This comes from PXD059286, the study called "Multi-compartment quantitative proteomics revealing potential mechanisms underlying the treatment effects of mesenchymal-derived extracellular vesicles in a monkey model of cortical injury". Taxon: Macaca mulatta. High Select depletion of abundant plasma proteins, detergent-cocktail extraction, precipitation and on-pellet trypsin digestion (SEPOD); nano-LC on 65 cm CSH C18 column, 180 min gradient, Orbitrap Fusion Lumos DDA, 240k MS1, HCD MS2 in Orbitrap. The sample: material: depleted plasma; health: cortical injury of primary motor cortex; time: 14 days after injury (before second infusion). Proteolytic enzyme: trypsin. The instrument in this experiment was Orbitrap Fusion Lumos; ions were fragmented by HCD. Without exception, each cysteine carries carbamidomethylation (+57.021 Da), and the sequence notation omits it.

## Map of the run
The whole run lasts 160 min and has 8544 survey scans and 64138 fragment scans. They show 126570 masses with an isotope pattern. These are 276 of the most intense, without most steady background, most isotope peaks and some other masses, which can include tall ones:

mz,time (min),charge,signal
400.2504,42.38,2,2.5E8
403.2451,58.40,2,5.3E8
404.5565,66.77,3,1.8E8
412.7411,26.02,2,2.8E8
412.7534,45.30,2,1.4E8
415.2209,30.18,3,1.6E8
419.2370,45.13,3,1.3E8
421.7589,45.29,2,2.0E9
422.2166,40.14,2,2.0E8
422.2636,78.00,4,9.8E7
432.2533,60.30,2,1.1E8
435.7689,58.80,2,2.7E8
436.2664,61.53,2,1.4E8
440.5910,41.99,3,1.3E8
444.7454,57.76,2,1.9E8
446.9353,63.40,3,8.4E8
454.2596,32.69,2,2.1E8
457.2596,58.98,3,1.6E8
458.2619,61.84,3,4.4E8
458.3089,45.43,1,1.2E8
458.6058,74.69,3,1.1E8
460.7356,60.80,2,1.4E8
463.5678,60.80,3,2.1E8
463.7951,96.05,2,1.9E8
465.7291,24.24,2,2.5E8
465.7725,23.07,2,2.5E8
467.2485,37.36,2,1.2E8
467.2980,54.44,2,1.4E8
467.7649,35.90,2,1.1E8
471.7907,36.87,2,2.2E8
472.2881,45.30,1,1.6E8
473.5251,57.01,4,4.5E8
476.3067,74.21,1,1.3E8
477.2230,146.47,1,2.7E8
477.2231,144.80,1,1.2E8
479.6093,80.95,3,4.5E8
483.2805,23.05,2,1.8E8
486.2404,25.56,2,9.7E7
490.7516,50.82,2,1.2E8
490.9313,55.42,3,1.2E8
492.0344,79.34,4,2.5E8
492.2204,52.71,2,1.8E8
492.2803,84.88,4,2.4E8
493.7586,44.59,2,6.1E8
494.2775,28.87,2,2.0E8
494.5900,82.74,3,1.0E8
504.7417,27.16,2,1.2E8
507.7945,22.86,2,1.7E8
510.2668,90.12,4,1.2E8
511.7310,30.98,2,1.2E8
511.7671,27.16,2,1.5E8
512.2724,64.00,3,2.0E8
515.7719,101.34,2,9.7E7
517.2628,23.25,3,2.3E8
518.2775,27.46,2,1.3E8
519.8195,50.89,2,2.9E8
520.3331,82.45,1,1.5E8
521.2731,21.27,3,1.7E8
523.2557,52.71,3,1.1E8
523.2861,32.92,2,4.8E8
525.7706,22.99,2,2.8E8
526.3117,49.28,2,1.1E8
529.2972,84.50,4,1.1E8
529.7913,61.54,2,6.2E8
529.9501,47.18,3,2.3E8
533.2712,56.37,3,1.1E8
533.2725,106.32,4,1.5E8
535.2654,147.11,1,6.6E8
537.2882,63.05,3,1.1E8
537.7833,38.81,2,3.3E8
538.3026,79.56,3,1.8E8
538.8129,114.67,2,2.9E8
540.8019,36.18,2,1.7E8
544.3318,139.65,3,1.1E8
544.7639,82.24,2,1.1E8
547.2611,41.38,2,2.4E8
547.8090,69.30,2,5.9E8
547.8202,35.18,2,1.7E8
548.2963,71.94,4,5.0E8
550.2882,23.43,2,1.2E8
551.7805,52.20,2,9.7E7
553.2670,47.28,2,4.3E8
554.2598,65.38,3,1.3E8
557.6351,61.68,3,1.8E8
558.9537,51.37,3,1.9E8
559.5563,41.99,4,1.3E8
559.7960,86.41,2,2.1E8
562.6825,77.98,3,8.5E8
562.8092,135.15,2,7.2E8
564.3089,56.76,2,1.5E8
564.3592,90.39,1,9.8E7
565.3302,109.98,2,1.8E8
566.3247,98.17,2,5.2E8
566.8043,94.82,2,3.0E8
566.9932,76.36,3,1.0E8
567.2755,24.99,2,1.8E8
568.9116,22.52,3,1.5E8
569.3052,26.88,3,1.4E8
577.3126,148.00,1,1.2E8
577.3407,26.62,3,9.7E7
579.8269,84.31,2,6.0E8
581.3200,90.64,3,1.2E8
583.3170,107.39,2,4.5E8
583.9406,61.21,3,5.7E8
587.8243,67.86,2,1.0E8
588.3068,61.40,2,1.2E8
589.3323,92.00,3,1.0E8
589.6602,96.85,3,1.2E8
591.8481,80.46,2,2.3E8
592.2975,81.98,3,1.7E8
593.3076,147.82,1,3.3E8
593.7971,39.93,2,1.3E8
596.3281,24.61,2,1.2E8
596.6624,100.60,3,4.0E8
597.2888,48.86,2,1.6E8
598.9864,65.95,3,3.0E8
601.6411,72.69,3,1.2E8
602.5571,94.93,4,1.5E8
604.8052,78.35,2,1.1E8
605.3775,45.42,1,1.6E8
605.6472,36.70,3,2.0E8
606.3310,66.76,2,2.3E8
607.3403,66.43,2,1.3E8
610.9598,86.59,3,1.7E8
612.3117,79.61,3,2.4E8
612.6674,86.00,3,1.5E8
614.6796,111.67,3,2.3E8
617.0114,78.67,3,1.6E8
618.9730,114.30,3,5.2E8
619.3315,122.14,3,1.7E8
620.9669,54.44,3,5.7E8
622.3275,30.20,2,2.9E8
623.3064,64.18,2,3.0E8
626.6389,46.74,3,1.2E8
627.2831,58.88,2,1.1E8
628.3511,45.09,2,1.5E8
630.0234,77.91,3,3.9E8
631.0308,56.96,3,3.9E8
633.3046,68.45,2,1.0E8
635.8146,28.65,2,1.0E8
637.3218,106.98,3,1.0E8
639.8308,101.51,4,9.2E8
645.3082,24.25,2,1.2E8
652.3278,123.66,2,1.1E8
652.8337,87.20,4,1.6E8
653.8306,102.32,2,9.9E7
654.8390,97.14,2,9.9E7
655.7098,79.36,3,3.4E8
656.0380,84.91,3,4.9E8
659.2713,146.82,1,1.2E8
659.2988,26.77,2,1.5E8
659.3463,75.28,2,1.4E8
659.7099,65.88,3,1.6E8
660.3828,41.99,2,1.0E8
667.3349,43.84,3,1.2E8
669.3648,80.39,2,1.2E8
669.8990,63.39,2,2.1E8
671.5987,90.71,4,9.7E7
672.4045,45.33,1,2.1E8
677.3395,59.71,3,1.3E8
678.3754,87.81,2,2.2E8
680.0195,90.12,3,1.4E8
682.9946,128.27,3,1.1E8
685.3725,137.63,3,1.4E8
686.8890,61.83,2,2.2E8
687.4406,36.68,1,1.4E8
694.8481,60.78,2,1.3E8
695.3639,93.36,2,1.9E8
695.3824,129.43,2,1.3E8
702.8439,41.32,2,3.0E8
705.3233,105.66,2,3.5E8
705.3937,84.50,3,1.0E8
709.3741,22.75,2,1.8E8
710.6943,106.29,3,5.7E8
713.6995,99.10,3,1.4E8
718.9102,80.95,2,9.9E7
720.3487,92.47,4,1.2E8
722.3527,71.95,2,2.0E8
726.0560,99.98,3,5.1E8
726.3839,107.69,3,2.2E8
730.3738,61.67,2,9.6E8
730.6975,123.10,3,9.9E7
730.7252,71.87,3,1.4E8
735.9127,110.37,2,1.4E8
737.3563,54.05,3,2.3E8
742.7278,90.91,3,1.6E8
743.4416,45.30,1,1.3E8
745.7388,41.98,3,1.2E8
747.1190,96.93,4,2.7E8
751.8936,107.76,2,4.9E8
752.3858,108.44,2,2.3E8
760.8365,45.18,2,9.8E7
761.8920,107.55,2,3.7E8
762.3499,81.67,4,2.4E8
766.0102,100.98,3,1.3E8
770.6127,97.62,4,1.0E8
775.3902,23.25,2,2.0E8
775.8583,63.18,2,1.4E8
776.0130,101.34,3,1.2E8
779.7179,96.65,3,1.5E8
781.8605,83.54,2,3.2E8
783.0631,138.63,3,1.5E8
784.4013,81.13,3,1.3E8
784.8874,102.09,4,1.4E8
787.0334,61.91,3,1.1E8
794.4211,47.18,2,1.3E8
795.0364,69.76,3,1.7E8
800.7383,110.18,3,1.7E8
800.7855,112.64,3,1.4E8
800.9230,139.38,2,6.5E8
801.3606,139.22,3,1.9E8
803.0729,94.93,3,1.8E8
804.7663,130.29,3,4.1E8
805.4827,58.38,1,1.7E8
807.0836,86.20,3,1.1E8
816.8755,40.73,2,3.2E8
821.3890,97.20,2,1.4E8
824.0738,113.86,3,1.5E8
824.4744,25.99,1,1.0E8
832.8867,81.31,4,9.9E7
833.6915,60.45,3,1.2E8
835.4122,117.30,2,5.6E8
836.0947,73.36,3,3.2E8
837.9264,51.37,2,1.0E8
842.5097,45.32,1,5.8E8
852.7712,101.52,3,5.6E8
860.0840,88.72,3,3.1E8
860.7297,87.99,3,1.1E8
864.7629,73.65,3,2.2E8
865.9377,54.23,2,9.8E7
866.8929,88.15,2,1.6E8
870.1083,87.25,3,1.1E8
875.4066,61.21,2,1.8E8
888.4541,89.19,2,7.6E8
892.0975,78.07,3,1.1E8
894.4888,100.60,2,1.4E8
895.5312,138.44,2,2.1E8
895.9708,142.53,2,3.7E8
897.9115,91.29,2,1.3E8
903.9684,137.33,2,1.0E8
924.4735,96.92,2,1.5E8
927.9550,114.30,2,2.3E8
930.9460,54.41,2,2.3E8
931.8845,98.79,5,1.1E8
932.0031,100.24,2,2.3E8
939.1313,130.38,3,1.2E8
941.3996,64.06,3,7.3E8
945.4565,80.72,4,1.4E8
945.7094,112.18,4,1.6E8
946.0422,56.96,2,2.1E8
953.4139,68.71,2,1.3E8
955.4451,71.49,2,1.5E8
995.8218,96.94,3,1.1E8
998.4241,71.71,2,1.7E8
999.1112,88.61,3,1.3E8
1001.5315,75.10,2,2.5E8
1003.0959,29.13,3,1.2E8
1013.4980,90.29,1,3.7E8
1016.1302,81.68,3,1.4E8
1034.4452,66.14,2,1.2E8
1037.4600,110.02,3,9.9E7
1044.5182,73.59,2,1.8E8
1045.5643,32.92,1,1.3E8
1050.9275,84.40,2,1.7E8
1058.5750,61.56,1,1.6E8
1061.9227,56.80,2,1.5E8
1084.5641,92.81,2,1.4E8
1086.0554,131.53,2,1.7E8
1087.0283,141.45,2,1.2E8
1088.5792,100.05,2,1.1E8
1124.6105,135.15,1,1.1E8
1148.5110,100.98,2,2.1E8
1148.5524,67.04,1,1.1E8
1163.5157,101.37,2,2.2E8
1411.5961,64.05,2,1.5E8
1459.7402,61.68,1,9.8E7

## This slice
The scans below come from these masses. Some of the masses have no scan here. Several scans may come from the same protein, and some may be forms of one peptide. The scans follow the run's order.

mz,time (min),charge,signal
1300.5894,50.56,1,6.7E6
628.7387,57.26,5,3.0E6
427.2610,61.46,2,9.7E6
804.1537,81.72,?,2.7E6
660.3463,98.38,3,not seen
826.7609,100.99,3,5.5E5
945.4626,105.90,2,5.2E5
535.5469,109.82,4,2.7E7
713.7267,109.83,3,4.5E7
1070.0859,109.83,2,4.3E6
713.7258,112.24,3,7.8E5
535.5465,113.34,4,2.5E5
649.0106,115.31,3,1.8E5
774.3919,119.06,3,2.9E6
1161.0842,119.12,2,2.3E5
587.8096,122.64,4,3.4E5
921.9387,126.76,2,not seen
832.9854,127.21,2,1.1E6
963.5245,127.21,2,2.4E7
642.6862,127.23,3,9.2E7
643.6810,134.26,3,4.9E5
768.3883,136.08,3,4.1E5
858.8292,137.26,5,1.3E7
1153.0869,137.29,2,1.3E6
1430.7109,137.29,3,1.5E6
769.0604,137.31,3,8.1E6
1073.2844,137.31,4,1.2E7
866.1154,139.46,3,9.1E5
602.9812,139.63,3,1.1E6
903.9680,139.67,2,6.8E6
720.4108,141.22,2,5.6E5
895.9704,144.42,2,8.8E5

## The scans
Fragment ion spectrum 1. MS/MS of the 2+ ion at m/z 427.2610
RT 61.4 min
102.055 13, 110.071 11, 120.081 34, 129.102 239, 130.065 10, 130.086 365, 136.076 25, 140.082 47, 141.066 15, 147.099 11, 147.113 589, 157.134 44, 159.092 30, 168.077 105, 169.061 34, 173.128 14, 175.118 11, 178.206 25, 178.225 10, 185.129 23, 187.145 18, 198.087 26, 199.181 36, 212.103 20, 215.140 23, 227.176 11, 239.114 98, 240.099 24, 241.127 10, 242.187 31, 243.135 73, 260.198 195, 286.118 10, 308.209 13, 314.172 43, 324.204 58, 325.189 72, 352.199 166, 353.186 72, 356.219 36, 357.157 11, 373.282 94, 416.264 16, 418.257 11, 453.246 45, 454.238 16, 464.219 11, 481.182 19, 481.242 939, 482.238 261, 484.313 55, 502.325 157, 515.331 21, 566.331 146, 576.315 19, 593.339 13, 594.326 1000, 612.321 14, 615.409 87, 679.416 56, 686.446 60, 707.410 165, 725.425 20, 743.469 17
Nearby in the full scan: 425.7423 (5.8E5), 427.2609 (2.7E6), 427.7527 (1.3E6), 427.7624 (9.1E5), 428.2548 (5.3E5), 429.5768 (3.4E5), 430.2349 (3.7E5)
Annotation: 129.10 y1-H2O; 130.09 y1-NH3; 147.11 y1; 199.18 int. LL-CO; 212.10 a2; 227.18 int. LL; 240.10 b2; 242.19 y2-H2O; 260.20 y2; 325.19 a3; 353.19 b3; 373.28 y3; 418.26 prec-H2O++; 453.25 a4; 464.22 b4-NH3; 481.24 b4; 484.31 y4-NH3; 566.33 a5; 576.32 b5-H2O; 594.33 b5; 679.42 a6; 707.41 b6
Interpretation: [Gln->pyro-Glu]-QQLQLLK
Reliability: tentative
Other candidates: none
From: Calcium dependent secretion activator 2 (CADPS2, A0A1D5Q561), if the peptide is right

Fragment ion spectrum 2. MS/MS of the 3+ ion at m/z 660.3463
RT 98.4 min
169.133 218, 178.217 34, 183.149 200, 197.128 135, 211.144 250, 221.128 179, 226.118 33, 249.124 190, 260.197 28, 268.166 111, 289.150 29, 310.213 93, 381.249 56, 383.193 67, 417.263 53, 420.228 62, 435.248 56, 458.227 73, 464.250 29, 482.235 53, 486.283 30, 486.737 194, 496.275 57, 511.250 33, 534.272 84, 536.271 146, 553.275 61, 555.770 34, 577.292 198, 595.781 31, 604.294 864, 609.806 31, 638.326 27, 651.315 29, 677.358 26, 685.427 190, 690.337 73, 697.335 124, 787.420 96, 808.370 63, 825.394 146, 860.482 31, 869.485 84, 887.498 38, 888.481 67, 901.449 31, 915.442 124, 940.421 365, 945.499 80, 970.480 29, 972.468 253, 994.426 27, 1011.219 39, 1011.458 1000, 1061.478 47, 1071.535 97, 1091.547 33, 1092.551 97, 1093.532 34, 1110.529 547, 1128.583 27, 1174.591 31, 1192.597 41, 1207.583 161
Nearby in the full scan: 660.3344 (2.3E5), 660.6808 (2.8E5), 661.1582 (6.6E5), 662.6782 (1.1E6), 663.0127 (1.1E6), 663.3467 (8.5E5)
Annotation: 260.20 y2; 289.15 b4++; 417.26 b3; 435.25 y7-H2O++; 464.25 b8-H2O++; 577.29 b4; 685.43 y6; 787.42 b6; 860.48 a7; 869.49 y7-H2O; 887.50 y7; 888.48 b7; 945.50 b8; 1091.55 y9; 1092.55 b9; 1174.59 y10-H2O; 1192.60 y10
Interpretation: RFICPLTGM[Oxidation]W[Oxidation]PINTLK
Reliability: tentative
Other candidates: none
From: Beta-2-glycoprotein 1 (EGK_08894, G7NJA8), if the peptide is right

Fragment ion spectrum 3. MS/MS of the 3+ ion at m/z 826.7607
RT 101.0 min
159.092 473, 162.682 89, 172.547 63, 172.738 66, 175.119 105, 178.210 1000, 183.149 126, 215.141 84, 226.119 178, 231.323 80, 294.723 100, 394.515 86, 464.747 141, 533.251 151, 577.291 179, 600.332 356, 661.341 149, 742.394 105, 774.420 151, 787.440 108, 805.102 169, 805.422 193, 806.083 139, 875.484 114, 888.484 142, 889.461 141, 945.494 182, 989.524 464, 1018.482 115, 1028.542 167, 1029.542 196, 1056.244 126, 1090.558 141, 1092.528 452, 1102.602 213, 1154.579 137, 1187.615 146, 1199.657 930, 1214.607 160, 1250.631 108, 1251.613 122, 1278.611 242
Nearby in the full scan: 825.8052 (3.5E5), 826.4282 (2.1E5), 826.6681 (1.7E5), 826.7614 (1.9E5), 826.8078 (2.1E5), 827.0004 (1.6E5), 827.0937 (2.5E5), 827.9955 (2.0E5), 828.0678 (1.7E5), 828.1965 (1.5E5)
Annotation: 159.09 imm. W; 175.12 y1; 215.14 int. LT; 464.75 b8-NH3++; 533.25 y4; 577.29 b4; 600.33 y10++; 661.34 y5; 774.42 y6; 787.44 b6; 875.48 y7; 888.48 b7; 945.49 b8; 989.52 y8; 1092.53 b9; 1102.60 y9; 1199.66 y10; 1214.61 b10-CH4SO; 1278.61 b10
Interpretation: RFICPLTGM[Oxidation]WPINTLKCTPR with an M+1 precursor
Reliability: firm
Other candidates: none
From: Beta-2-glycoprotein 1 (EGK_08894, G7NJA8)

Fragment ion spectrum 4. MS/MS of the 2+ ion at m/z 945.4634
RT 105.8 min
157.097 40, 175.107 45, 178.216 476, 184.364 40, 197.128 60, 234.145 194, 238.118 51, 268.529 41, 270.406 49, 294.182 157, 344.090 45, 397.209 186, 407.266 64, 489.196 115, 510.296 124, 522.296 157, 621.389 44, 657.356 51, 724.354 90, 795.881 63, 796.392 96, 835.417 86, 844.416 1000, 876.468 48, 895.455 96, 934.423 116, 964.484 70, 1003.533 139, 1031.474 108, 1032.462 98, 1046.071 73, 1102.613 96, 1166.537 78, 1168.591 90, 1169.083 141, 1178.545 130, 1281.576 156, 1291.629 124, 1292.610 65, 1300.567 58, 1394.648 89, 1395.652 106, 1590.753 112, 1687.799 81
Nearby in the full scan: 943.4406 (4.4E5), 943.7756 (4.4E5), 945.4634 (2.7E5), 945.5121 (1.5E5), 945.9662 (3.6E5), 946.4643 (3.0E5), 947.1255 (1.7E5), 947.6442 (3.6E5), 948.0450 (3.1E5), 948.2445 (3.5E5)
Annotation: 175.11 a2; 197.13 int. PV; 234.15 y2; 294.18 int. PPV; 397.21 b4; 407.27 int. PPVL; 510.30 y4; 522.30 int. PPVLD; 657.36 y5; 795.88 y14++; 835.42 y15-H2O++; 844.42 y15++; 964.48 y8; 1166.54 y10; 1281.58 y11; 1394.65 y12; 1395.65 y12 isotope; 1590.75 y14; 1687.80 y15
Interpretation: TTPPVLDSDGSYFLYSK
Reliability: firm
Other candidates: none
From: Ig-like domain-containing protein (F7HL06)

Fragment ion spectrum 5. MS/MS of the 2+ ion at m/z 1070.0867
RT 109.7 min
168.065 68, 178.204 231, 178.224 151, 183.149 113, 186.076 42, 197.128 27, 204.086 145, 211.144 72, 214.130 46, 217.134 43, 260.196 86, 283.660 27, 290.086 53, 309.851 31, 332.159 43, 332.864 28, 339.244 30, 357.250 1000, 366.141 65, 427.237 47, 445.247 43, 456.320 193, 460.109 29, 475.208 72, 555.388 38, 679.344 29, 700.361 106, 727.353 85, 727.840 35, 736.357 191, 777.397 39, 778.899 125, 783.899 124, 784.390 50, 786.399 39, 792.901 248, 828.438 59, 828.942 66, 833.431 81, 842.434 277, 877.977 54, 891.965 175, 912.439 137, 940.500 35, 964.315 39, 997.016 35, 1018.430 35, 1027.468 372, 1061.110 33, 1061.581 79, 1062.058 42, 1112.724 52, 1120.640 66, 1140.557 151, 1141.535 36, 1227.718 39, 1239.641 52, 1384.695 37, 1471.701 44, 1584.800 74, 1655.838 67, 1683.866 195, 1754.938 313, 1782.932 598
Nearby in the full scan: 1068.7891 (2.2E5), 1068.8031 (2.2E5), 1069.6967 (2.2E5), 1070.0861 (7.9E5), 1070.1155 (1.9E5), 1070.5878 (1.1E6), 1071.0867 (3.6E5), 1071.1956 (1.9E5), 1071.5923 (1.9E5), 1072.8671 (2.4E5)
Annotation: 183.15 int. LP-CO; 197.13 int. VP; 211.14 int. LP; 214.13 b2; 260.20 y2; 357.25 y3; 445.25 int. LPFS; 456.32 y4; 475.21 b4; 555.39 y5; 700.36 b6; 727.35 b13-H2O++; 727.84 b13-NH3++; 736.36 b13++; 783.90 b14-H2O++; 784.39 b14-NH3++; 792.90 b14++; 833.43 b15-H2O++; 842.43 b15++; 891.97 b16++; 912.44 b8; 940.50 b17++; 997.02 b18++; 1027.47 b9; 1061.58 prec-NH3++; 1112.72 y10; 1140.56 b10; 1227.72 y11; 1384.70 b12; 1471.70 b13; 1584.80 b14; 1683.87 b15; 1754.94 a16; 1782.93 b16
Interpretation: GRTCPKPDDLPFSIVVPLK
Reliability: firm
Other candidates: none
From: Beta-2-glycoprotein 1 (EGK_08894, G7NJA8)

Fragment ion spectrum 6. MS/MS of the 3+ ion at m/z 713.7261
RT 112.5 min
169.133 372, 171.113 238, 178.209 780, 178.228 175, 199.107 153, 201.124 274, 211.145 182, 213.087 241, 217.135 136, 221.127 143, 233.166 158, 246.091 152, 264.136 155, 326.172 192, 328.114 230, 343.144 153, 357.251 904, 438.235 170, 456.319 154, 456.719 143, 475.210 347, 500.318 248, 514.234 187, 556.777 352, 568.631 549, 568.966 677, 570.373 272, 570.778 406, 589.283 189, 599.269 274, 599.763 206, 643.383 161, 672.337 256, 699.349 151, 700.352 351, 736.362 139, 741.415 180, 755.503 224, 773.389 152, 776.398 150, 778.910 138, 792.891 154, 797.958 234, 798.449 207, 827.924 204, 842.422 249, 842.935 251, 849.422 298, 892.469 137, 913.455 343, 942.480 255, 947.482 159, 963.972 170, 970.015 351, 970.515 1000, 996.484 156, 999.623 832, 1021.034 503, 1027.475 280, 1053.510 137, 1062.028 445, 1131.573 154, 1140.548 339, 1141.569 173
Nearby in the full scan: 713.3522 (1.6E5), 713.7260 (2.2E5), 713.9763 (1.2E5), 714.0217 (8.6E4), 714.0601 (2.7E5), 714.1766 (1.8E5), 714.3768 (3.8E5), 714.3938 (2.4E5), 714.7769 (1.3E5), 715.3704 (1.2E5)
Same neutral mass as scan 5, at another charge, but 3 min later. Shared peaks include scan 5's b6, b9, b10, b13++, b14++, b15++, y3 and y4.
Annotation: 326.17 int. DLP; 328.11 int. PDD; 357.25 y3; 438.24 int. PKPD; 456.32 y4; 456.72 b8++; 475.21 b4; 500.32 y9++; 514.23 b9++; 570.78 b10++; 643.38 int. PFSIVV; 700.35 b6; 736.36 b13++; 755.50 y7; 792.89 b14++; 842.42 b15++; 999.62 y9; 1027.48 b9; 1140.55 b10
Interpretation: GRTCPKPDDLPFSIVVPLK
Reliability: firm
Other candidates: none
From: Beta-2-glycoprotein 1 (EGK_08894, G7NJA8)

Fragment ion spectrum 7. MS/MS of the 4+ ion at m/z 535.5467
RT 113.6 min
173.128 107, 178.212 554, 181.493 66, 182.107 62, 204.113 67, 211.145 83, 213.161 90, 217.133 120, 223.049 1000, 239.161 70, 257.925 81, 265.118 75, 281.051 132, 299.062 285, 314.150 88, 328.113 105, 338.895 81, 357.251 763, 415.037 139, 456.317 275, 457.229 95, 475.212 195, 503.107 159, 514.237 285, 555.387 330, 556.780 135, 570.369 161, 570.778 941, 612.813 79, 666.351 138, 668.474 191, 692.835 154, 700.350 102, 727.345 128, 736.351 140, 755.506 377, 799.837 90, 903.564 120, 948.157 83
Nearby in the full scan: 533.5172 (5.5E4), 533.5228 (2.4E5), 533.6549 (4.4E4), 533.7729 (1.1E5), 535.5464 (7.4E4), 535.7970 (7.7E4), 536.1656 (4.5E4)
The same neutral mass as scan 5, in a different charge state, but 4 min later. Shared peaks include that scan's b4, b6, b13++, y3, y4 and y5.
Annotation: 211.15 int. LP; 213.16 int. IV; 328.11 int. PDD; 357.25 y3; 456.32 y4; 475.21 b4; 514.24 b9++; 555.39 y5; 570.78 b10++; 666.35 int. PKPDDL; 668.47 y6; 692.84 b12++; 700.35 b6; 727.35 b13-H2O++; 736.35 b13++; 755.51 y7
Interpretation: GRTCPKPDDLPFSIVVPLK
Reliability: firm
Other candidates: none
From: Beta-2-glycoprotein 1 (EGK_08894, G7NJA8)

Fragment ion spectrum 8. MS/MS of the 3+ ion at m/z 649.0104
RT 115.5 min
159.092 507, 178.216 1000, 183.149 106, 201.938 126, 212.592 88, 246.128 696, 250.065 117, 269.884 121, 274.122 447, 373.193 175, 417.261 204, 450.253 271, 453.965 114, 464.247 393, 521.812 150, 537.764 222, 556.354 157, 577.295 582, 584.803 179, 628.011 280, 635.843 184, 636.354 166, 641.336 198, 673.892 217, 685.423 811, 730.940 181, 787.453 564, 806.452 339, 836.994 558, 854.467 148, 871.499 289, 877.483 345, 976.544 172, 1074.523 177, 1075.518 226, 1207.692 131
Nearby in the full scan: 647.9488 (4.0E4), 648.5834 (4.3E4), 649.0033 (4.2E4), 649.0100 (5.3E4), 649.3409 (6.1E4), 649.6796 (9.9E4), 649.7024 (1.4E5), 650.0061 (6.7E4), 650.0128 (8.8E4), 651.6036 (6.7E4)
Annotation: 159.09 imm. W; 417.26 b3; 464.25 b8++; 537.76 b9++; 577.30 b4; 636.35 y11++; 685.42 y6; 854.47 y7-NH3; 871.50 y7; 1074.52 b9; 1075.52 b9 isotope; 1207.69 y11-CH4SO
Interpretation: RFICPLT[Dehydrated]GM[Oxidation]WPINTLK
Reliability: speculative
Other candidates: none
From: Beta-2-glycoprotein 1 (EGK_08894, G7NJA8), if the peptide is right

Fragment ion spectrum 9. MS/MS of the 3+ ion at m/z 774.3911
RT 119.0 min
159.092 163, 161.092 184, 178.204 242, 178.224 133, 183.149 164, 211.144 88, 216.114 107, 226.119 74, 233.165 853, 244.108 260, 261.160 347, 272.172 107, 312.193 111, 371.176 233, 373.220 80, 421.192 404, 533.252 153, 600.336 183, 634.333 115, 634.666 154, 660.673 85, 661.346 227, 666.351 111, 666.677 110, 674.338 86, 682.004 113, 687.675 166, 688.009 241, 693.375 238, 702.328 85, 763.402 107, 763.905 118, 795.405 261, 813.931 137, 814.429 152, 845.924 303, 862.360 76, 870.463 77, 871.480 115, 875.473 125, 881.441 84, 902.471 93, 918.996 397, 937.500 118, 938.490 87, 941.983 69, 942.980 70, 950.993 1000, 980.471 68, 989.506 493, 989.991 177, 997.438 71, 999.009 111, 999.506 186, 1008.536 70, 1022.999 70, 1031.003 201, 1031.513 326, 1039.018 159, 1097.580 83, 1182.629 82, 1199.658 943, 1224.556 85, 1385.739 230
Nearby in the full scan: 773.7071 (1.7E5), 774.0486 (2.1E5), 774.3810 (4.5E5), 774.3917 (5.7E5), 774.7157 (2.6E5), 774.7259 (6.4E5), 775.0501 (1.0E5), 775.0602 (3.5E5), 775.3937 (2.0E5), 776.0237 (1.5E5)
Annotation: 159.09 imm. W; 183.15 int. PL-CO; 211.14 int. PL; 233.17 a2; 261.16 b2; 272.17 y2; 312.19 int. PLT; 371.18 int. ICP; 373.22 y3; 421.19 b3; 533.25 y4; 600.34 y10++; 634.33 y16+++; 634.67 y16+++ isotope; 661.35 y5; 687.68 y17+++; 688.01 y17+++ isotope; 693.38 y11++; 702.33 int. PLTGM[Oxidation]W; 763.40 y13-CH4SO++; 763.91 y13-CH4SO++ isotope; 795.41 y13++; 813.93 y14-CH4SO++; 814.43 y14-CH4SO++ isotope; 845.92 y14++; 870.46 y15-CH4SO++; 875.47 y7; 902.47 y15++; 919.00 y16-CH4SO++; 941.98 y16-H2O++; 950.99 y16++; 999.01 y17-CH4SO++; 999.51 y17-CH4SO++ isotope; 1031.00 y17++; 1031.51 y17++ isotope; 1182.63 y10-NH3; 1199.66 y10; 1385.74 y11
Interpretation: FICPLTGM[Oxidation]WPINTLKCTPR
Reliability: firm
Other candidates: none
From: Beta-2-glycoprotein 1 (EGK_08894, G7NJA8)

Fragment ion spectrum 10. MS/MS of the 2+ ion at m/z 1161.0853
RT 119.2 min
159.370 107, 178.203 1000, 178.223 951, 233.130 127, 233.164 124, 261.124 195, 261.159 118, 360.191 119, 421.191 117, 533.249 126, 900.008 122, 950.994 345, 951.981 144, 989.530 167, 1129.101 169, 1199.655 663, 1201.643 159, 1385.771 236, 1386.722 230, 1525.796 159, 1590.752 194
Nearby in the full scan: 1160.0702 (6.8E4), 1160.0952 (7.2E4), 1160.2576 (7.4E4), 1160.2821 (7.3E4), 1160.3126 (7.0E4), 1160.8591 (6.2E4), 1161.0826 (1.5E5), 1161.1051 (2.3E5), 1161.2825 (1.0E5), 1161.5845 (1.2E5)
Same neutral mass as scan 9, at another charge and at about the same time. Shared peaks include scan 9's b2, b3, y4, y10 and y16++.
Annotation: 233.16 a2; 261.16 b2; 421.19 b3; 533.25 y4; 950.99 y16++; 989.53 y8; 1199.66 y10; 1525.80 y13-CH4SO
Interpretation: FICPLTGM[Oxidation]WPINTLKCTPR
Reliability: good
Other candidates: none
From: Beta-2-glycoprotein 1 (EGK_08894, G7NJA8)

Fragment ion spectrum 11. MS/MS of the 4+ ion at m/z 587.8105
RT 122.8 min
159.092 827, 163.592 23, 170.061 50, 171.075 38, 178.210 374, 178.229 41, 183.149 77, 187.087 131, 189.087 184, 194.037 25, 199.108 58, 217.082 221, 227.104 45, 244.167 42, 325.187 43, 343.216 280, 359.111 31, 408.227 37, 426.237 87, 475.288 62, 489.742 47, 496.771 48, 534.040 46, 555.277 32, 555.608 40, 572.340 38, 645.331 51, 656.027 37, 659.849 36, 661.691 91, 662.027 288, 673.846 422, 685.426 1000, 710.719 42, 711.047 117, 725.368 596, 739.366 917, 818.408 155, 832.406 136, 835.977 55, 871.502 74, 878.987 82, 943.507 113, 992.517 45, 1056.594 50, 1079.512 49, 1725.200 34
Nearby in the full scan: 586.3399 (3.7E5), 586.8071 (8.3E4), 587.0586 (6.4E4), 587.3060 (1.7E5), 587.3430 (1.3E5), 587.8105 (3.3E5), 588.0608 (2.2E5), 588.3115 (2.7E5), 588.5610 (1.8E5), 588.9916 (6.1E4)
Annotation: 159.09 imm. W; 325.19 int. PIN; 343.22 y6++; 426.24 int. PINT; 475.29 y4; 489.74 b8++; 555.28 b14+++; 555.61 b14+++ isotope; 645.33 b11++; 673.85 b12++; 685.43 y6; 739.37 b13++; 832.41 b14++; 871.50 y7
Interpretation: GGMRRFICPLTGMWPINTLK
Reliability: good
Other candidates: none
From: Beta-2-glycoprotein 1 (EGK_08894, G7NJA8)

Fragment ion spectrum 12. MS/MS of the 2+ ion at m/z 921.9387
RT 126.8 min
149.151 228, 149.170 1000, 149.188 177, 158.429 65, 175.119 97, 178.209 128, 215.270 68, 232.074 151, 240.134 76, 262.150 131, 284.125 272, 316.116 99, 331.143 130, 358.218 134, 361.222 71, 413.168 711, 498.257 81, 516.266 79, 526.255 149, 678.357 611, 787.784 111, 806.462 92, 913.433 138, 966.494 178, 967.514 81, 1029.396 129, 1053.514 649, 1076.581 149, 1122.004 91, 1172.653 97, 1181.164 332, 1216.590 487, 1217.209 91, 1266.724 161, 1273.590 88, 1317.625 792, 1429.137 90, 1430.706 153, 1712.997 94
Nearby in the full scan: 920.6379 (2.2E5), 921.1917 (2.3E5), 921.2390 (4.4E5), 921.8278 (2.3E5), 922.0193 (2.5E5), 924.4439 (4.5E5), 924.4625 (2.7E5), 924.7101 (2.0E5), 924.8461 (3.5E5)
Annotation: 175.12 y1; 262.15 y2; 284.13 b3; 316.12 int. GEE; 361.22 y3; 413.17 b4; 498.26 a5; 526.26 b5; 678.36 y6; 806.46 y7; 913.43 prec-NH3++; 966.49 y8; 1053.51 y9; 1216.59 y10; 1317.63 y11; 1430.71 y12
Interpretation: PGEEITYSCKPGYVSR
Reliability: firm
Other candidates: none
From: Beta-2-glycoprotein 1 (EGK_08894, G7NJA8)

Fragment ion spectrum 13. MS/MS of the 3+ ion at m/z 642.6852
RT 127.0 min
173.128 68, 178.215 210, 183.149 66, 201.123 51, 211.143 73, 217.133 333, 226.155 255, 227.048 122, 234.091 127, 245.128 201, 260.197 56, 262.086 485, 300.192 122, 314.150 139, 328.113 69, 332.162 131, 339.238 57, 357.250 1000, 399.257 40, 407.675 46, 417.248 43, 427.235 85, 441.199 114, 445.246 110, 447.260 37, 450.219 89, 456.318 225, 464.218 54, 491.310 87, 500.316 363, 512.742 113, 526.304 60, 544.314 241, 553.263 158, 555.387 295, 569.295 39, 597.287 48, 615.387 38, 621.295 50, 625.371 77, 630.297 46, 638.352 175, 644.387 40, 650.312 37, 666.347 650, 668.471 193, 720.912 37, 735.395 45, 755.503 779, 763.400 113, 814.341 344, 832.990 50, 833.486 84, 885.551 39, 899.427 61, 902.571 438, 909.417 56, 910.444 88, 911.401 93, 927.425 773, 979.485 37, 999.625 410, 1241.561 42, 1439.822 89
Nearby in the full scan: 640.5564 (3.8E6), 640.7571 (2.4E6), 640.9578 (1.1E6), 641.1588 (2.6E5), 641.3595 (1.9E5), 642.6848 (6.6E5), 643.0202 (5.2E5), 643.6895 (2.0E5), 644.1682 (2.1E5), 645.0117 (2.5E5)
Relative to scan 6, the neutral mass is about 213.12 Da lighter. Shared peaks include that scan's y3, y4, y7, y9 and y9++. Moved by the same mass, divided by the ion's charge: that scan's b4 to 262.09 (b2 here), b9 to 814.34 (b7 here), b9++ to 407.68 (b7++ here), b10 to 927.43 (b8 here), b10++ to 464.22 (b8++ here).
Annotation: 173.13 int. SI-CO; 183.15 int. LP-CO; 201.12 int. SI; 211.14 int. LP; 217.13 int. PF-CO; 226.16 int. PK; 234.09 a2; 245.13 int. PF; 260.20 y2; 262.09 b2; 300.19 int. SIV; 314.15 int. PFS-H2O; 328.11 int. PDD; 332.16 int. PFS; 339.24 y3-H2O; 357.25 y3; 407.68 b7++; 441.20 int. PDDL; 445.25 int. LPFS; 447.26 int. FSIV; 456.32 y4; 464.22 b8++; 491.31 y9-H2O++; 500.32 y9++; 512.74 b9++; 544.31 int. PFSIV; 553.26 int. PKPDD; 555.39 y5; 666.35 int. PKPDDL; 668.47 y6; 755.50 y7; 814.34 b7; 832.99 y15++; 833.49 y15++ isotope; 885.55 y8-NH3; 899.43 a8; 902.57 y8; 909.42 b8-H2O; 927.43 b8; 999.63 y9; 1241.56 b11-NH3; 1439.82 y13
Interpretation: TCPKPDDLPFSIVVPLK
Reliability: firm
Other candidates: none
From: Beta-2-glycoprotein 1 (EGK_08894, G7NJA8)

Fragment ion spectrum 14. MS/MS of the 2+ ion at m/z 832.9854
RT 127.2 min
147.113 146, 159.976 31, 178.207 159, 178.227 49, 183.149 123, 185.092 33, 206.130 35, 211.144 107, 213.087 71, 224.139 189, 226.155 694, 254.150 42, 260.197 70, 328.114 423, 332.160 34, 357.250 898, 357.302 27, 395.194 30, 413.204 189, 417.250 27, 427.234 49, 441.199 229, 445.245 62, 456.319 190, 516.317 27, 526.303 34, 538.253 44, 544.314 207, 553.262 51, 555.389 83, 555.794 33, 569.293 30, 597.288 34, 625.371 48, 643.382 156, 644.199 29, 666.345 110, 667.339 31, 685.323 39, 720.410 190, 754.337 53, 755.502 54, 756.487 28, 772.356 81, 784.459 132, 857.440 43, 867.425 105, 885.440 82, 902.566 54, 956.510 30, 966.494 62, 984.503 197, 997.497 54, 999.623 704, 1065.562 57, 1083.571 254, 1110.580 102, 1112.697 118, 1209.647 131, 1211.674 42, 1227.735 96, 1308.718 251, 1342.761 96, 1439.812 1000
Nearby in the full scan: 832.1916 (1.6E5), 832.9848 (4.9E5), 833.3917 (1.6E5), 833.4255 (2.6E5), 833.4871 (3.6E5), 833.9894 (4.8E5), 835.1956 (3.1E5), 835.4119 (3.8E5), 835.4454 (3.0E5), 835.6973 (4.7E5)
Relative to scan 13, this peptide measures about 261.08 Da lighter. The two peak together, so the shorter may have broken off the longer in the ion source. The peaks in common include that scan's y2, y3, y4, y5, y7, y8, y9 and y13. Moved by the same mass: scan 13's b7 to 553.26 (b5 here), b8 to 666.35 (b6 here).
Annotation: 147.11 y1; 183.15 int. LP-CO; 185.09 int. PD-CO; 211.14 int. LP; 213.09 int. PD; 226.16 b2; 260.20 y2; 328.11 int. PDD; 332.16 int. PFS; 357.25 y3; 441.20 int. PDDL; 445.25 int. LPFS; 456.32 y4; 538.25 int. PDDLP; 544.31 int. PFSIV; 553.26 b5; 555.39 y5; 555.79 b10++; 643.38 int. PFSIVV; 666.35 b6; 685.32 int. PDDLPF; 720.41 y13++; 755.50 y7; 784.46 y14++; 902.57 y8; 997.50 b9; 999.62 y9; 1110.58 b10; 1112.70 y10; 1209.65 b11; 1227.74 y11; 1308.72 b12; 1342.76 y12; 1439.81 y13
Interpretation: PKPDDLPFSIVVPLK
Reliability: firm
Other candidates: none
From: Beta-2-glycoprotein 1 (EGK_08894, G7NJA8)

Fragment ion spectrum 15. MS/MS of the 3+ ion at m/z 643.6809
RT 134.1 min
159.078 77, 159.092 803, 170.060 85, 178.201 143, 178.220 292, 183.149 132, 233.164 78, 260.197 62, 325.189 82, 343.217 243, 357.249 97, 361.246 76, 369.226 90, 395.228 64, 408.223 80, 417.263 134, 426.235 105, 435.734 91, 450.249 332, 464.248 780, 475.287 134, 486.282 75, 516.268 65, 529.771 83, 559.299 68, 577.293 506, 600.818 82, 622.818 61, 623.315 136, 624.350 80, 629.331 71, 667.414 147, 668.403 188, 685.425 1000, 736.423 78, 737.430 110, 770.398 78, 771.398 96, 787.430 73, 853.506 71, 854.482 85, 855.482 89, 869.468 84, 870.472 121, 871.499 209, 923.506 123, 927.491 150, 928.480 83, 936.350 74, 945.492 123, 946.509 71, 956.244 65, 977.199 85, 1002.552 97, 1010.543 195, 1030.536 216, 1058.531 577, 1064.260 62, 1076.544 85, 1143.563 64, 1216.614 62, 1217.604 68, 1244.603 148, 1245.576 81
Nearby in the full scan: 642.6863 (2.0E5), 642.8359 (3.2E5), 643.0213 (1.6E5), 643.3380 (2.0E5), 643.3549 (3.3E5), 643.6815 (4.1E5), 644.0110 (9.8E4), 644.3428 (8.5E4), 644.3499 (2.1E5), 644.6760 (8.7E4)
Relative to scan 11, this peptide measures about 419.19 Da lighter. Shared peaks include that scan's y4, y6, y6++ and y7. Moved by the same mass, divided by the ion's charge: scan 11's b11++ to 435.73 (b7++ here), b12++ to 464.25 (b8++ here), b13++ to 529.77 (b9++ here).
Annotation: 159.09 imm. W; 260.20 y2; 325.19 int. PIN; 343.22 y6++; 361.25 y3; 417.26 b3; 426.24 int. PINT; 435.73 b7++; 464.25 b8++; 475.29 y4; 529.77 b9++; 577.29 b4; 667.41 y6-H2O; 668.40 y6-NH3; 685.43 y6; 770.40 b6-NH3; 787.43 b6; 854.48 y7-NH3; 855.48 y7-NH3 isotope; 870.47 b7; 871.50 y7; 927.49 b8; 1002.55 y8; 1030.54 a9; 1058.53 b9; 1216.61 a10; 1244.60 b10
Interpretation: RFICPLT[Dehydrated]GMWPINTLK
Reliability: good
Other candidates: none
From: Beta-2-glycoprotein 1 (EGK_08894, G7NJA8)

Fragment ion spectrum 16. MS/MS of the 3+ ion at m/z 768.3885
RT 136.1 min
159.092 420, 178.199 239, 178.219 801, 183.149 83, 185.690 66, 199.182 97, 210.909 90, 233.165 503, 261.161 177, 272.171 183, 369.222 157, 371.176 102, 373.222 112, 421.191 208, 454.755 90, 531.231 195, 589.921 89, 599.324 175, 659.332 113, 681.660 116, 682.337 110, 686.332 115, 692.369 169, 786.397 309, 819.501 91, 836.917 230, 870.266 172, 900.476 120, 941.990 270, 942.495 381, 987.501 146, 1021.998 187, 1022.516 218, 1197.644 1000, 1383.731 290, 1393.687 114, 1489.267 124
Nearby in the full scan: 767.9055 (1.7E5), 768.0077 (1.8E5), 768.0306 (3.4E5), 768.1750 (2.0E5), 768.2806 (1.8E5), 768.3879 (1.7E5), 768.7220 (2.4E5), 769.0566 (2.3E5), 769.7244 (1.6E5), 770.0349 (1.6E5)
Annotation: 159.09 imm. W; 233.17 a2; 261.16 b2; 272.17 y2; 371.18 int. ICP; 373.22 y3; 421.19 b3; 599.32 y10++; 686.33 int. PLTGMW; 692.37 y11++; 786.40 y13++; 836.92 y14++; 941.99 y16++; 942.50 y16++ isotope; 1022.00 y17++; 1197.64 y10; 1383.73 y11
Interpretation: FICPLTGMWP[Oxidation]INT[Dehydrated]LKCTPR
Reliability: speculative
Other candidates: FICPLTGMWPINT[Dehydrated]LKCTP[Oxidation]R [speculative]
The doubt is over which residue is modified.
From: Beta-2-glycoprotein 1 (EGK_08894, G7NJA8), if the peptide is right

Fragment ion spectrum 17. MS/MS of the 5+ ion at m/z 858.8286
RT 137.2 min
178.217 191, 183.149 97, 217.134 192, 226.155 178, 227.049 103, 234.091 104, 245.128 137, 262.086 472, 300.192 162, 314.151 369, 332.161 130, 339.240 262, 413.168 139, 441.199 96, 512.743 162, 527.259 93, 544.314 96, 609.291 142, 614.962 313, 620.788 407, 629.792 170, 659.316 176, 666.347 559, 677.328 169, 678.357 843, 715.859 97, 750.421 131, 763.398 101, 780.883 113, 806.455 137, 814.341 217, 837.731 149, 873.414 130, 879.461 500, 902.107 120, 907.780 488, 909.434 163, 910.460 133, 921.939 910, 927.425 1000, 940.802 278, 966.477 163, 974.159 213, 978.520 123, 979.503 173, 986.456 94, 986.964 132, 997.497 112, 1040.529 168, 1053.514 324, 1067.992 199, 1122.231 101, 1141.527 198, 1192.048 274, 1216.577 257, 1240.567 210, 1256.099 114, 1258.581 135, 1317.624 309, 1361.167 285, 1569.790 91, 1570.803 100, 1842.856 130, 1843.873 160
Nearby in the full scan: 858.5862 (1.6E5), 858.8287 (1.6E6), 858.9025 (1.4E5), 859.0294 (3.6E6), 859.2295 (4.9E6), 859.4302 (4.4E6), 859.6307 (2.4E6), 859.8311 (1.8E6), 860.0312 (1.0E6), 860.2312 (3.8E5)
Against scan 13, the neutral mass is about 2364.07 Da heavier. The peaks in common include scan 13's b2, b7, b8 and b9++.
Annotation: 217.13 int. PF-CO; 226.16 int. PK; 234.09 a2; 245.13 int. PF; 262.09 b2; 300.19 int. SIV; 314.15 int. PFS-H2O; 332.16 int. PFS; 339.24 int. PLK; 413.17 int. EPGE; 441.20 int. PDDL; 512.74 b9++; 527.26 y9++; 544.31 int. PFSIV; 614.96 y16+++; 620.79 b11-H2O++; 629.79 b11++; 659.32 y11++; 666.35 int. PKPDDL; 677.33 b12-H2O++; 678.36 y6; 715.86 y12++; 750.42 int. PLKTFY; 806.46 y7; 814.34 b7; 837.73 y21+++; 873.41 y15++; 907.78 y23+++; 921.94 y16++; 927.43 b8; 940.80 y24+++; 966.48 y8; 986.46 y17++; 986.96 y17++ isotope; 1040.53 y27+++; 1053.51 y9; 1067.99 y18++; 1141.53 y19++; 1192.05 y20++; 1216.58 y10; 1240.57 b11-H2O; 1256.10 y21++; 1258.58 b11; 1317.62 y11; 1361.17 y23++; 1569.79 b14; 1570.80 b14 isotope; 1842.86 y16; 1843.87 y16 isotope
Interpretation: TCPKPDDLPFSIVVPLKTFYEPGEEITYSCKPGYVSR
Reliability: firm
Other candidates: none
From: Beta-2-glycoprotein 1 (EGK_08894, G7NJA8)

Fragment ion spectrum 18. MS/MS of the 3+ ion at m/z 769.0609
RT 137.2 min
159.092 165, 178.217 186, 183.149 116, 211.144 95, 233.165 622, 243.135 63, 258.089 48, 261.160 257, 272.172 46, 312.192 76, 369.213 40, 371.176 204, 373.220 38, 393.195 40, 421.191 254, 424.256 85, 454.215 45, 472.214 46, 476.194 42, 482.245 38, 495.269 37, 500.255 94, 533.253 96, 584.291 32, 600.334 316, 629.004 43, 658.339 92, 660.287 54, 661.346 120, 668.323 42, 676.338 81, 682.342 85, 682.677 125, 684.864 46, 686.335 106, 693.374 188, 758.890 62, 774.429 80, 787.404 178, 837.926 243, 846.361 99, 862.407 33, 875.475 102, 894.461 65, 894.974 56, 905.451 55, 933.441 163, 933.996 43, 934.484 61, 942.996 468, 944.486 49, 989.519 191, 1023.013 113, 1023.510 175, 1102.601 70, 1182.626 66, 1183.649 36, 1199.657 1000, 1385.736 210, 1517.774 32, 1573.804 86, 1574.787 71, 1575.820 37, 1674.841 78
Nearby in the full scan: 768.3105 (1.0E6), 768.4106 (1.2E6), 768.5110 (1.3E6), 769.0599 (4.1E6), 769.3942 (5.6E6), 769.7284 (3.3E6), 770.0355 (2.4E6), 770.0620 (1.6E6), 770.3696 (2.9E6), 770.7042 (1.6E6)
Against scan 9, the neutral mass is about 15.99 Da lighter. The peaks in common include that scan's y3, y4, y5, y7, y10, y10++, y11 and y11++. Moved by the same mass, divided by the ion's charge: scan 9's y13++ to 787.40, y14++ to 837.93, y15++ to 894.46, y16++ to 943.00, y16+++ to 629.00.
Annotation: 159.09 imm. W; 183.15 int. PL-CO; 211.14 int. PL; 233.17 a2; 258.09 int. CP; 261.16 b2; 272.17 y2; 312.19 int. PLT; 369.21 int. PLTG; 371.18 int. ICP; 373.22 y3; 393.20 a3; 421.19 b3; 476.19 int. TGMW; 495.27 y8++; 500.26 int. PLTGM; 533.25 y4; 600.33 y10++; 629.00 y16+++; 661.35 y5; 682.34 y17+++; 682.68 y17+++ isotope; 684.86 y11-NH3++; 686.34 int. PLTGMW; 693.37 y11++; 758.89 y12++; 774.43 y6; 787.40 y13++; 837.93 y14++; 875.48 y7; 894.46 y15++; 934.00 y16-H2O++; 934.48 y16-NH3++; 943.00 y16++; 989.52 y8; 1023.01 y17++; 1023.51 y17++ isotope; 1102.60 y9; 1182.63 y10-NH3; 1199.66 y10; 1385.74 y11; 1573.80 y13; 1674.84 y14
Interpretation: FICPLTGMWPINTLKCTPR
Reliability: firm
Other candidates: none
From: Beta-2-glycoprotein 1 (EGK_08894, G7NJA8)

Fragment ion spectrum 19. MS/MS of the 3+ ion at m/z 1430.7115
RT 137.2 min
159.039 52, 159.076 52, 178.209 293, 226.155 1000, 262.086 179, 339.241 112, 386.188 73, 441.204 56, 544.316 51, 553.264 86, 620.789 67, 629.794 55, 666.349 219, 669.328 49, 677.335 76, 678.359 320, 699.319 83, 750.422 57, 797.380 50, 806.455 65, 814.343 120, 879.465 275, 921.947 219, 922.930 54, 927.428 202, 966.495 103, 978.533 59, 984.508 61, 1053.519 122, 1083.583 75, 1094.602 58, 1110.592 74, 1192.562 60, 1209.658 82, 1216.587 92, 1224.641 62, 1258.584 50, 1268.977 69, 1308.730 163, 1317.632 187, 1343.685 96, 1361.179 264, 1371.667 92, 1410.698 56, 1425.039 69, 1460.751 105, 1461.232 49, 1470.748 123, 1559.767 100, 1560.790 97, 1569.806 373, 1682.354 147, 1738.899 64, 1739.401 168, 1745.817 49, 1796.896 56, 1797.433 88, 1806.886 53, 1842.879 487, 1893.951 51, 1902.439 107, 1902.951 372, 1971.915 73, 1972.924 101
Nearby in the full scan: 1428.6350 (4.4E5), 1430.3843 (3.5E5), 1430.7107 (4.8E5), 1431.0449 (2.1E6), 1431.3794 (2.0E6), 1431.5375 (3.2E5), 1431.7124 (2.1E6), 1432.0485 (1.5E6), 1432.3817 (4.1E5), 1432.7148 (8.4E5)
The same neutral mass as scan 17, at another charge and at about the same time. Shared peaks include that scan's y7, y8, y9, y10, y11, y16, y16++ and y23++.
Annotation: 226.16 int. PK; 262.09 b2; 339.24 int. PLK; 386.19 int. CPK; 544.32 int. PFSIV; 553.26 int. PKPDD; 620.79 b11-H2O++; 629.79 b11++; 666.35 int. PKPDDL; 677.34 b12-H2O++; 678.36 y6; 699.32 b6; 750.42 int. PLKTFY; 806.46 y7; 814.34 b7; 921.95 y16++; 927.43 b8; 966.50 y8; 1053.52 y9; 1216.59 y10; 1224.64 b21++; 1258.58 b11; 1317.63 y11; 1343.69 y35+++; 1361.18 y23++; 1371.67 b12; 1410.70 y24++; 1425.04 prec-NH3+++; 1470.75 b13; 1559.77 y13; 1569.81 b14; 1682.35 y29++; 1738.90 y30++; 1739.40 y30++ isotope; 1745.82 y15; 1806.89 b31++; 1842.88 y16; 1893.95 y33-NH3++; 1902.44 y33++; 1902.95 y33++ isotope; 1971.92 y17; 1972.92 y17 isotope
Interpretation: TCPKPDDLPFSIVVPLKTFYEPGEEITYSCKPGYVSR
Reliability: firm
Other candidates: none
From: Beta-2-glycoprotein 1 (EGK_08894, G7NJA8)

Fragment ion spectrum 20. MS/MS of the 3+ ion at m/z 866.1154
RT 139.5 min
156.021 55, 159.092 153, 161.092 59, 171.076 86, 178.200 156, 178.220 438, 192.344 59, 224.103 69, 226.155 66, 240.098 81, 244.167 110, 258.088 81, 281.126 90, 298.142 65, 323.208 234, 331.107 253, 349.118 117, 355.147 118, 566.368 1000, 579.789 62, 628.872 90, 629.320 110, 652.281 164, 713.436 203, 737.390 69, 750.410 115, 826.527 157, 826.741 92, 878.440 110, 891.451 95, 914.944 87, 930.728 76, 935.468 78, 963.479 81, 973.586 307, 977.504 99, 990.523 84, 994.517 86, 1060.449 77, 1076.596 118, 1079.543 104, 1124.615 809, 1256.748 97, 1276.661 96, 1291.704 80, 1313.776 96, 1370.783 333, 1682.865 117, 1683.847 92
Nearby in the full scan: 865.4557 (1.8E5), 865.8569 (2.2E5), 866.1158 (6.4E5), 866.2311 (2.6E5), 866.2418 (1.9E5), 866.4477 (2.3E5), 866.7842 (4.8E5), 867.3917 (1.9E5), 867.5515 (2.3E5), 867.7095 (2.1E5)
Annotation: 161.09 a2; 171.08 b2-H2O; 226.16 y2-H2O; 244.17 y2; 298.14 int. PAE; 323.21 int. PPK; 331.11 b3-H2O; 349.12 b3; 355.15 int. CPP; 566.37 y5; 628.87 y11++; 652.28 int. PPCPAE; 713.44 y6; 826.53 y7; 973.59 y8; 1124.62 y21++; 1256.75 y11; 1313.78 y12; 1370.78 y13
Interpretation: STCPPCPAELLGGPSVFLFPPKPK
Reliability: good
Other candidates: none
From: Ig-like domain-containing protein (F7HL06)

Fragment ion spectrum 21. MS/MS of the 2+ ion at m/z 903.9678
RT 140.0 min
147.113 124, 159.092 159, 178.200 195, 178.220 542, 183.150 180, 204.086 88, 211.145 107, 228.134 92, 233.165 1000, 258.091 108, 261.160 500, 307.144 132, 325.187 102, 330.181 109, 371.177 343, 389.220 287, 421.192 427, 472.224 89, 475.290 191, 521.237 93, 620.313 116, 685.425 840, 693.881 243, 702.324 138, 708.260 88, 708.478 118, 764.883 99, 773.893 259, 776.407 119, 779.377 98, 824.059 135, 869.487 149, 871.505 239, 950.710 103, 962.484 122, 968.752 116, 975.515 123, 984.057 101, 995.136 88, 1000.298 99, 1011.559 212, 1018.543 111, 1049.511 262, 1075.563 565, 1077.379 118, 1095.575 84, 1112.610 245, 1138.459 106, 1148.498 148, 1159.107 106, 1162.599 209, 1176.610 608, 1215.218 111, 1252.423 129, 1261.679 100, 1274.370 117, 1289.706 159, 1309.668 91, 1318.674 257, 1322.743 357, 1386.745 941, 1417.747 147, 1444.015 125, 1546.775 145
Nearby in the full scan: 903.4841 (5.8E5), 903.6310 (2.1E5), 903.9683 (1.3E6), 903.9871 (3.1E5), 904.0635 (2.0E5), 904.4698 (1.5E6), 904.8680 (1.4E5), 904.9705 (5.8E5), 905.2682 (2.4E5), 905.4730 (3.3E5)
Against scan 9, the neutral mass is about 514.23 Da lighter. Recurring here: scan 9's b2 and b3. Moved by the same mass, divided by the ion's charge: scan 9's y5 to 147.11 (y1 here), y10 to 685.43 (y6 here), y11 to 871.51 (y7 here), y16++ to 693.88 (y12++ here), y17++ to 773.89 (y13++ here).
Annotation: 147.11 y1; 159.09 imm. W; 183.15 int. PL-CO; 211.15 int. PL; 228.13 int. IN; 233.17 a2; 258.09 int. CP; 261.16 b2; 325.19 int. PIN; 371.18 int. ICP; 421.19 b3; 472.22 int. CPLT; 475.29 y4; 685.43 y6; 693.88 y12++; 764.88 y13-H2O++; 773.89 y13++; 871.51 y7; 1011.56 y9-CH4SO; 1018.54 y8; 1075.56 y9; 1112.61 y10-CH4SO; 1176.61 y10; 1289.71 y11; 1322.74 y12-CH4SO; 1386.75 y12; 1546.78 y13
Interpretation: FICPLTGM[Oxidation]WPINTLK
Reliability: firm
Other candidates: none
From: Beta-2-glycoprotein 1 (EGK_08894, G7NJA8)

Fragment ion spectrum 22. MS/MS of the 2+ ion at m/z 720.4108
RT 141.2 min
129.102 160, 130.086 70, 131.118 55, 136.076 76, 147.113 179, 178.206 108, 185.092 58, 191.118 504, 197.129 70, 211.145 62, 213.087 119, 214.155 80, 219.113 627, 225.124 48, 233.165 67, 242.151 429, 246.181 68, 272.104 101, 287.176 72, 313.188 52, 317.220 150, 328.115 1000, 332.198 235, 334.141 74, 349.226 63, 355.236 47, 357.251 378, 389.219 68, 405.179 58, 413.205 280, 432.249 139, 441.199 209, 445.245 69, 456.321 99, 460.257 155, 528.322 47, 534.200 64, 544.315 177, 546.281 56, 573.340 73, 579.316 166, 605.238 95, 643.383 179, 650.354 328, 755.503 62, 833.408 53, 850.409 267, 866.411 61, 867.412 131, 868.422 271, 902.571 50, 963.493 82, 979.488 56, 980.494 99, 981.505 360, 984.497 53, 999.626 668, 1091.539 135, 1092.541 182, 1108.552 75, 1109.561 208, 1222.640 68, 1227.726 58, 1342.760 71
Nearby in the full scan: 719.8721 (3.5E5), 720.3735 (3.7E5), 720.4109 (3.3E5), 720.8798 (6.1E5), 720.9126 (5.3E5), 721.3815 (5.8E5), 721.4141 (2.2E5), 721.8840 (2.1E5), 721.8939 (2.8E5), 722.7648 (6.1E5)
Against scan 14, the neutral mass is about 225.15 Da lighter. Shared peaks include scan 14's y1, y3, y4, y7, y8, y9, y11 and y12. Shifted by that mass: that scan's b5 to 328.12 (b3 here), b6 to 441.20 (b4 here), b11 to 984.50 (b9 here).
Annotation: 129.10 y1-H2O; 130.09 y1-NH3; 147.11 y1; 185.09 a2; 213.09 b2; 328.12 b3; 357.25 y3; 413.21 a4; 441.20 b4; 445.25 int. LPFS; 456.32 y4; 544.32 int. PFSIV; 643.38 int. PFSIVV; 755.50 y7; 902.57 y8; 984.50 b9; 999.63 y9; 1227.73 y11; 1342.76 y12
Interpretation: PDDLPFSIVVPLK
Reliability: firm
Other candidates: none
From: Beta-2-glycoprotein 1 (EGK_08894, G7NJA8)

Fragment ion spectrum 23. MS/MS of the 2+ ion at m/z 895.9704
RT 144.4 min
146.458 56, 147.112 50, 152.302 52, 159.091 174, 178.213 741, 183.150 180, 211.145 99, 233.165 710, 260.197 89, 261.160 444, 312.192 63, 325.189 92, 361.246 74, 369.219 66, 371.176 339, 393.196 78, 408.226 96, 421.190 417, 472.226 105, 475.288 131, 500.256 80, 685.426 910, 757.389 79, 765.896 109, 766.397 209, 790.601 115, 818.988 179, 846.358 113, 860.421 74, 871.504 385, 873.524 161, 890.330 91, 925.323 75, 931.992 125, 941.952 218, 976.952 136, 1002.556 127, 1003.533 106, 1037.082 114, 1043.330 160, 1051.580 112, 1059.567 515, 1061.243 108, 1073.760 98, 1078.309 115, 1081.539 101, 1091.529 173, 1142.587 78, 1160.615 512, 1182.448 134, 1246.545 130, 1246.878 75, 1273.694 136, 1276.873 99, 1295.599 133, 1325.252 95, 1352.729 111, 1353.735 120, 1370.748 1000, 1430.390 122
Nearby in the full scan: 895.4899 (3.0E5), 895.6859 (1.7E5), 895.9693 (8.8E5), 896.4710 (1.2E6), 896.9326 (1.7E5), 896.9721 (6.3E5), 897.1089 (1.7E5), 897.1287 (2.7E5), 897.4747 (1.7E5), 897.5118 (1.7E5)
Compared with scan 21, this peptide measures about 15.99 Da lighter. Recurring here: scan 21's b2, b3, y1, y4, y6 and y7. Moved by the same mass, divided by the ion's charge: scan 21's y9 to 1059.57, y10 to 1160.62, y11 to 1273.69, y12 to 1370.75, y13++ to 765.90.
Annotation: 147.11 y1; 159.09 imm. W; 183.15 int. PL-CO; 211.15 int. PL; 233.17 a2; 260.20 y2; 261.16 b2; 312.19 int. PLT; 325.19 int. PIN; 361.25 y3; 371.18 int. ICP; 393.20 a3; 421.19 b3; 472.23 int. CPLT; 475.29 y4; 500.26 int. PLTGM; 685.43 y6; 757.39 y13-NH3++; 765.90 y13++; 871.50 y7; 1059.57 y9; 1160.62 y10; 1273.69 y11; 1353.74 y12-NH3; 1370.75 y12
Interpretation: FICPLTGMWPINTLK
Reliability: firm
Other candidates: none
From: Beta-2-glycoprotein 1 (EGK_08894, G7NJA8)

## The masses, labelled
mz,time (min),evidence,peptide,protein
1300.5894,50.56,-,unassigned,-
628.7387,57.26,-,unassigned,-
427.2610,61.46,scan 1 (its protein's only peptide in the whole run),[Gln->pyro-Glu]-QQLQLLK (uncertain),"CADPS2, if the peptide is right (rests on one peptide)"
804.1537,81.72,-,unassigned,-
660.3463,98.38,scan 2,RFICPLTGM[Oxidation]W[Oxidation]PINTLK (only a guess),"Beta-2-glycoprotein 1 (G7NJA8), if the peptide is right"
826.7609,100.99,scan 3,RFICPLTGM[Oxidation]WPINTLKCTPR with an M+1 precursor,Beta-2-glycoprotein 1 (G7NJA8)
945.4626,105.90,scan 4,TTPPVLDSDGSYFLYSK,Ig-like domain-containing protein (F7HL06)
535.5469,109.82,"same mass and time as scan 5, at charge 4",GRTCPKPDDLPFSIVVPLK,Beta-2-glycoprotein 1 (G7NJA8)
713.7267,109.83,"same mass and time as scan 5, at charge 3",GRTCPKPDDLPFSIVVPLK,Beta-2-glycoprotein 1 (G7NJA8)
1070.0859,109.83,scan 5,GRTCPKPDDLPFSIVVPLK,Beta-2-glycoprotein 1 (G7NJA8)
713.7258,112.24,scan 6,GRTCPKPDDLPFSIVVPLK,Beta-2-glycoprotein 1 (G7NJA8)
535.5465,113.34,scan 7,GRTCPKPDDLPFSIVVPLK,Beta-2-glycoprotein 1 (G7NJA8)
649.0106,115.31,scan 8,RFICPLT[Dehydrated]GM[Oxidation]WPINTLK (only a guess),"Beta-2-glycoprotein 1 (G7NJA8), if the peptide is right"
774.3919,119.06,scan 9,FICPLTGM[Oxidation]WPINTLKCTPR,Beta-2-glycoprotein 1 (G7NJA8)
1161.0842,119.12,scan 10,FICPLTGM[Oxidation]WPINTLKCTPR,Beta-2-glycoprotein 1 (G7NJA8)
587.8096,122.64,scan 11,GGMRRFICPLTGMWPINTLK,Beta-2-glycoprotein 1 (G7NJA8)
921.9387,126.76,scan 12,PGEEITYSCKPGYVSR,Beta-2-glycoprotein 1 (G7NJA8)
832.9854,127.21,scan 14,PKPDDLPFSIVVPLK,Beta-2-glycoprotein 1 (G7NJA8)
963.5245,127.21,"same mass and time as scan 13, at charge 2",TCPKPDDLPFSIVVPLK,Beta-2-glycoprotein 1 (G7NJA8)
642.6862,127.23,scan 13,TCPKPDDLPFSIVVPLK,Beta-2-glycoprotein 1 (G7NJA8)
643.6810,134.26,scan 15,RFICPLT[Dehydrated]GMWPINTLK,Beta-2-glycoprotein 1 (G7NJA8)
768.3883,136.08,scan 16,FICPLTGMWP[Oxidation]INT[Dehydrated]LKCTPR (only a guess),"Beta-2-glycoprotein 1 (G7NJA8), if the peptide is right"
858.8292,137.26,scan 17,TCPKPDDLPFSIVVPLKTFYEPGEEITYSCKPGYVSR,Beta-2-glycoprotein 1 (G7NJA8)
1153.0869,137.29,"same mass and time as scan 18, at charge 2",FICPLTGMWPINTLKCTPR,Beta-2-glycoprotein 1 (G7NJA8)
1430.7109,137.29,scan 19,TCPKPDDLPFSIVVPLKTFYEPGEEITYSCKPGYVSR,Beta-2-glycoprotein 1 (G7NJA8)
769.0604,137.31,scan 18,FICPLTGMWPINTLKCTPR,Beta-2-glycoprotein 1 (G7NJA8)
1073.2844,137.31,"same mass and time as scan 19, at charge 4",TCPKPDDLPFSIVVPLKTFYEPGEEITYSCKPGYVSR,Beta-2-glycoprotein 1 (G7NJA8)
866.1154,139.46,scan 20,STCPPCPAELLGGPSVFLFPPKPK,Ig-like domain-containing protein (F7HL06)
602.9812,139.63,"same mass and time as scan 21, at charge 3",FICPLTGM[Oxidation]WPINTLK,Beta-2-glycoprotein 1 (G7NJA8)
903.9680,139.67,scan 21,FICPLTGM[Oxidation]WPINTLK,Beta-2-glycoprotein 1 (G7NJA8)
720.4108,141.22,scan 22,PDDLPFSIVVPLK,Beta-2-glycoprotein 1 (G7NJA8)
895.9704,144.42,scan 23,FICPLTGMWPINTLK,Beta-2-glycoprotein 1 (G7NJA8)

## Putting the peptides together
- Scans 3, 5, 6, 7, 9, 10, 11, 12, 13, 14, 15, 17, 18, 19, 21, 22 and 23: 11 peptides of Beta-2-glycoprotein 1 (EGK_08894, G7NJA8). These scans cover residues 20-82 of its 345 residues. Scans 2, 8 and 16 may belong here too.
- Scans 4 and 20: 2 peptides of Ig-like domain-containing protein (F7HL06). These scans cover residues 142-165 and 310-326 of its 438 residues.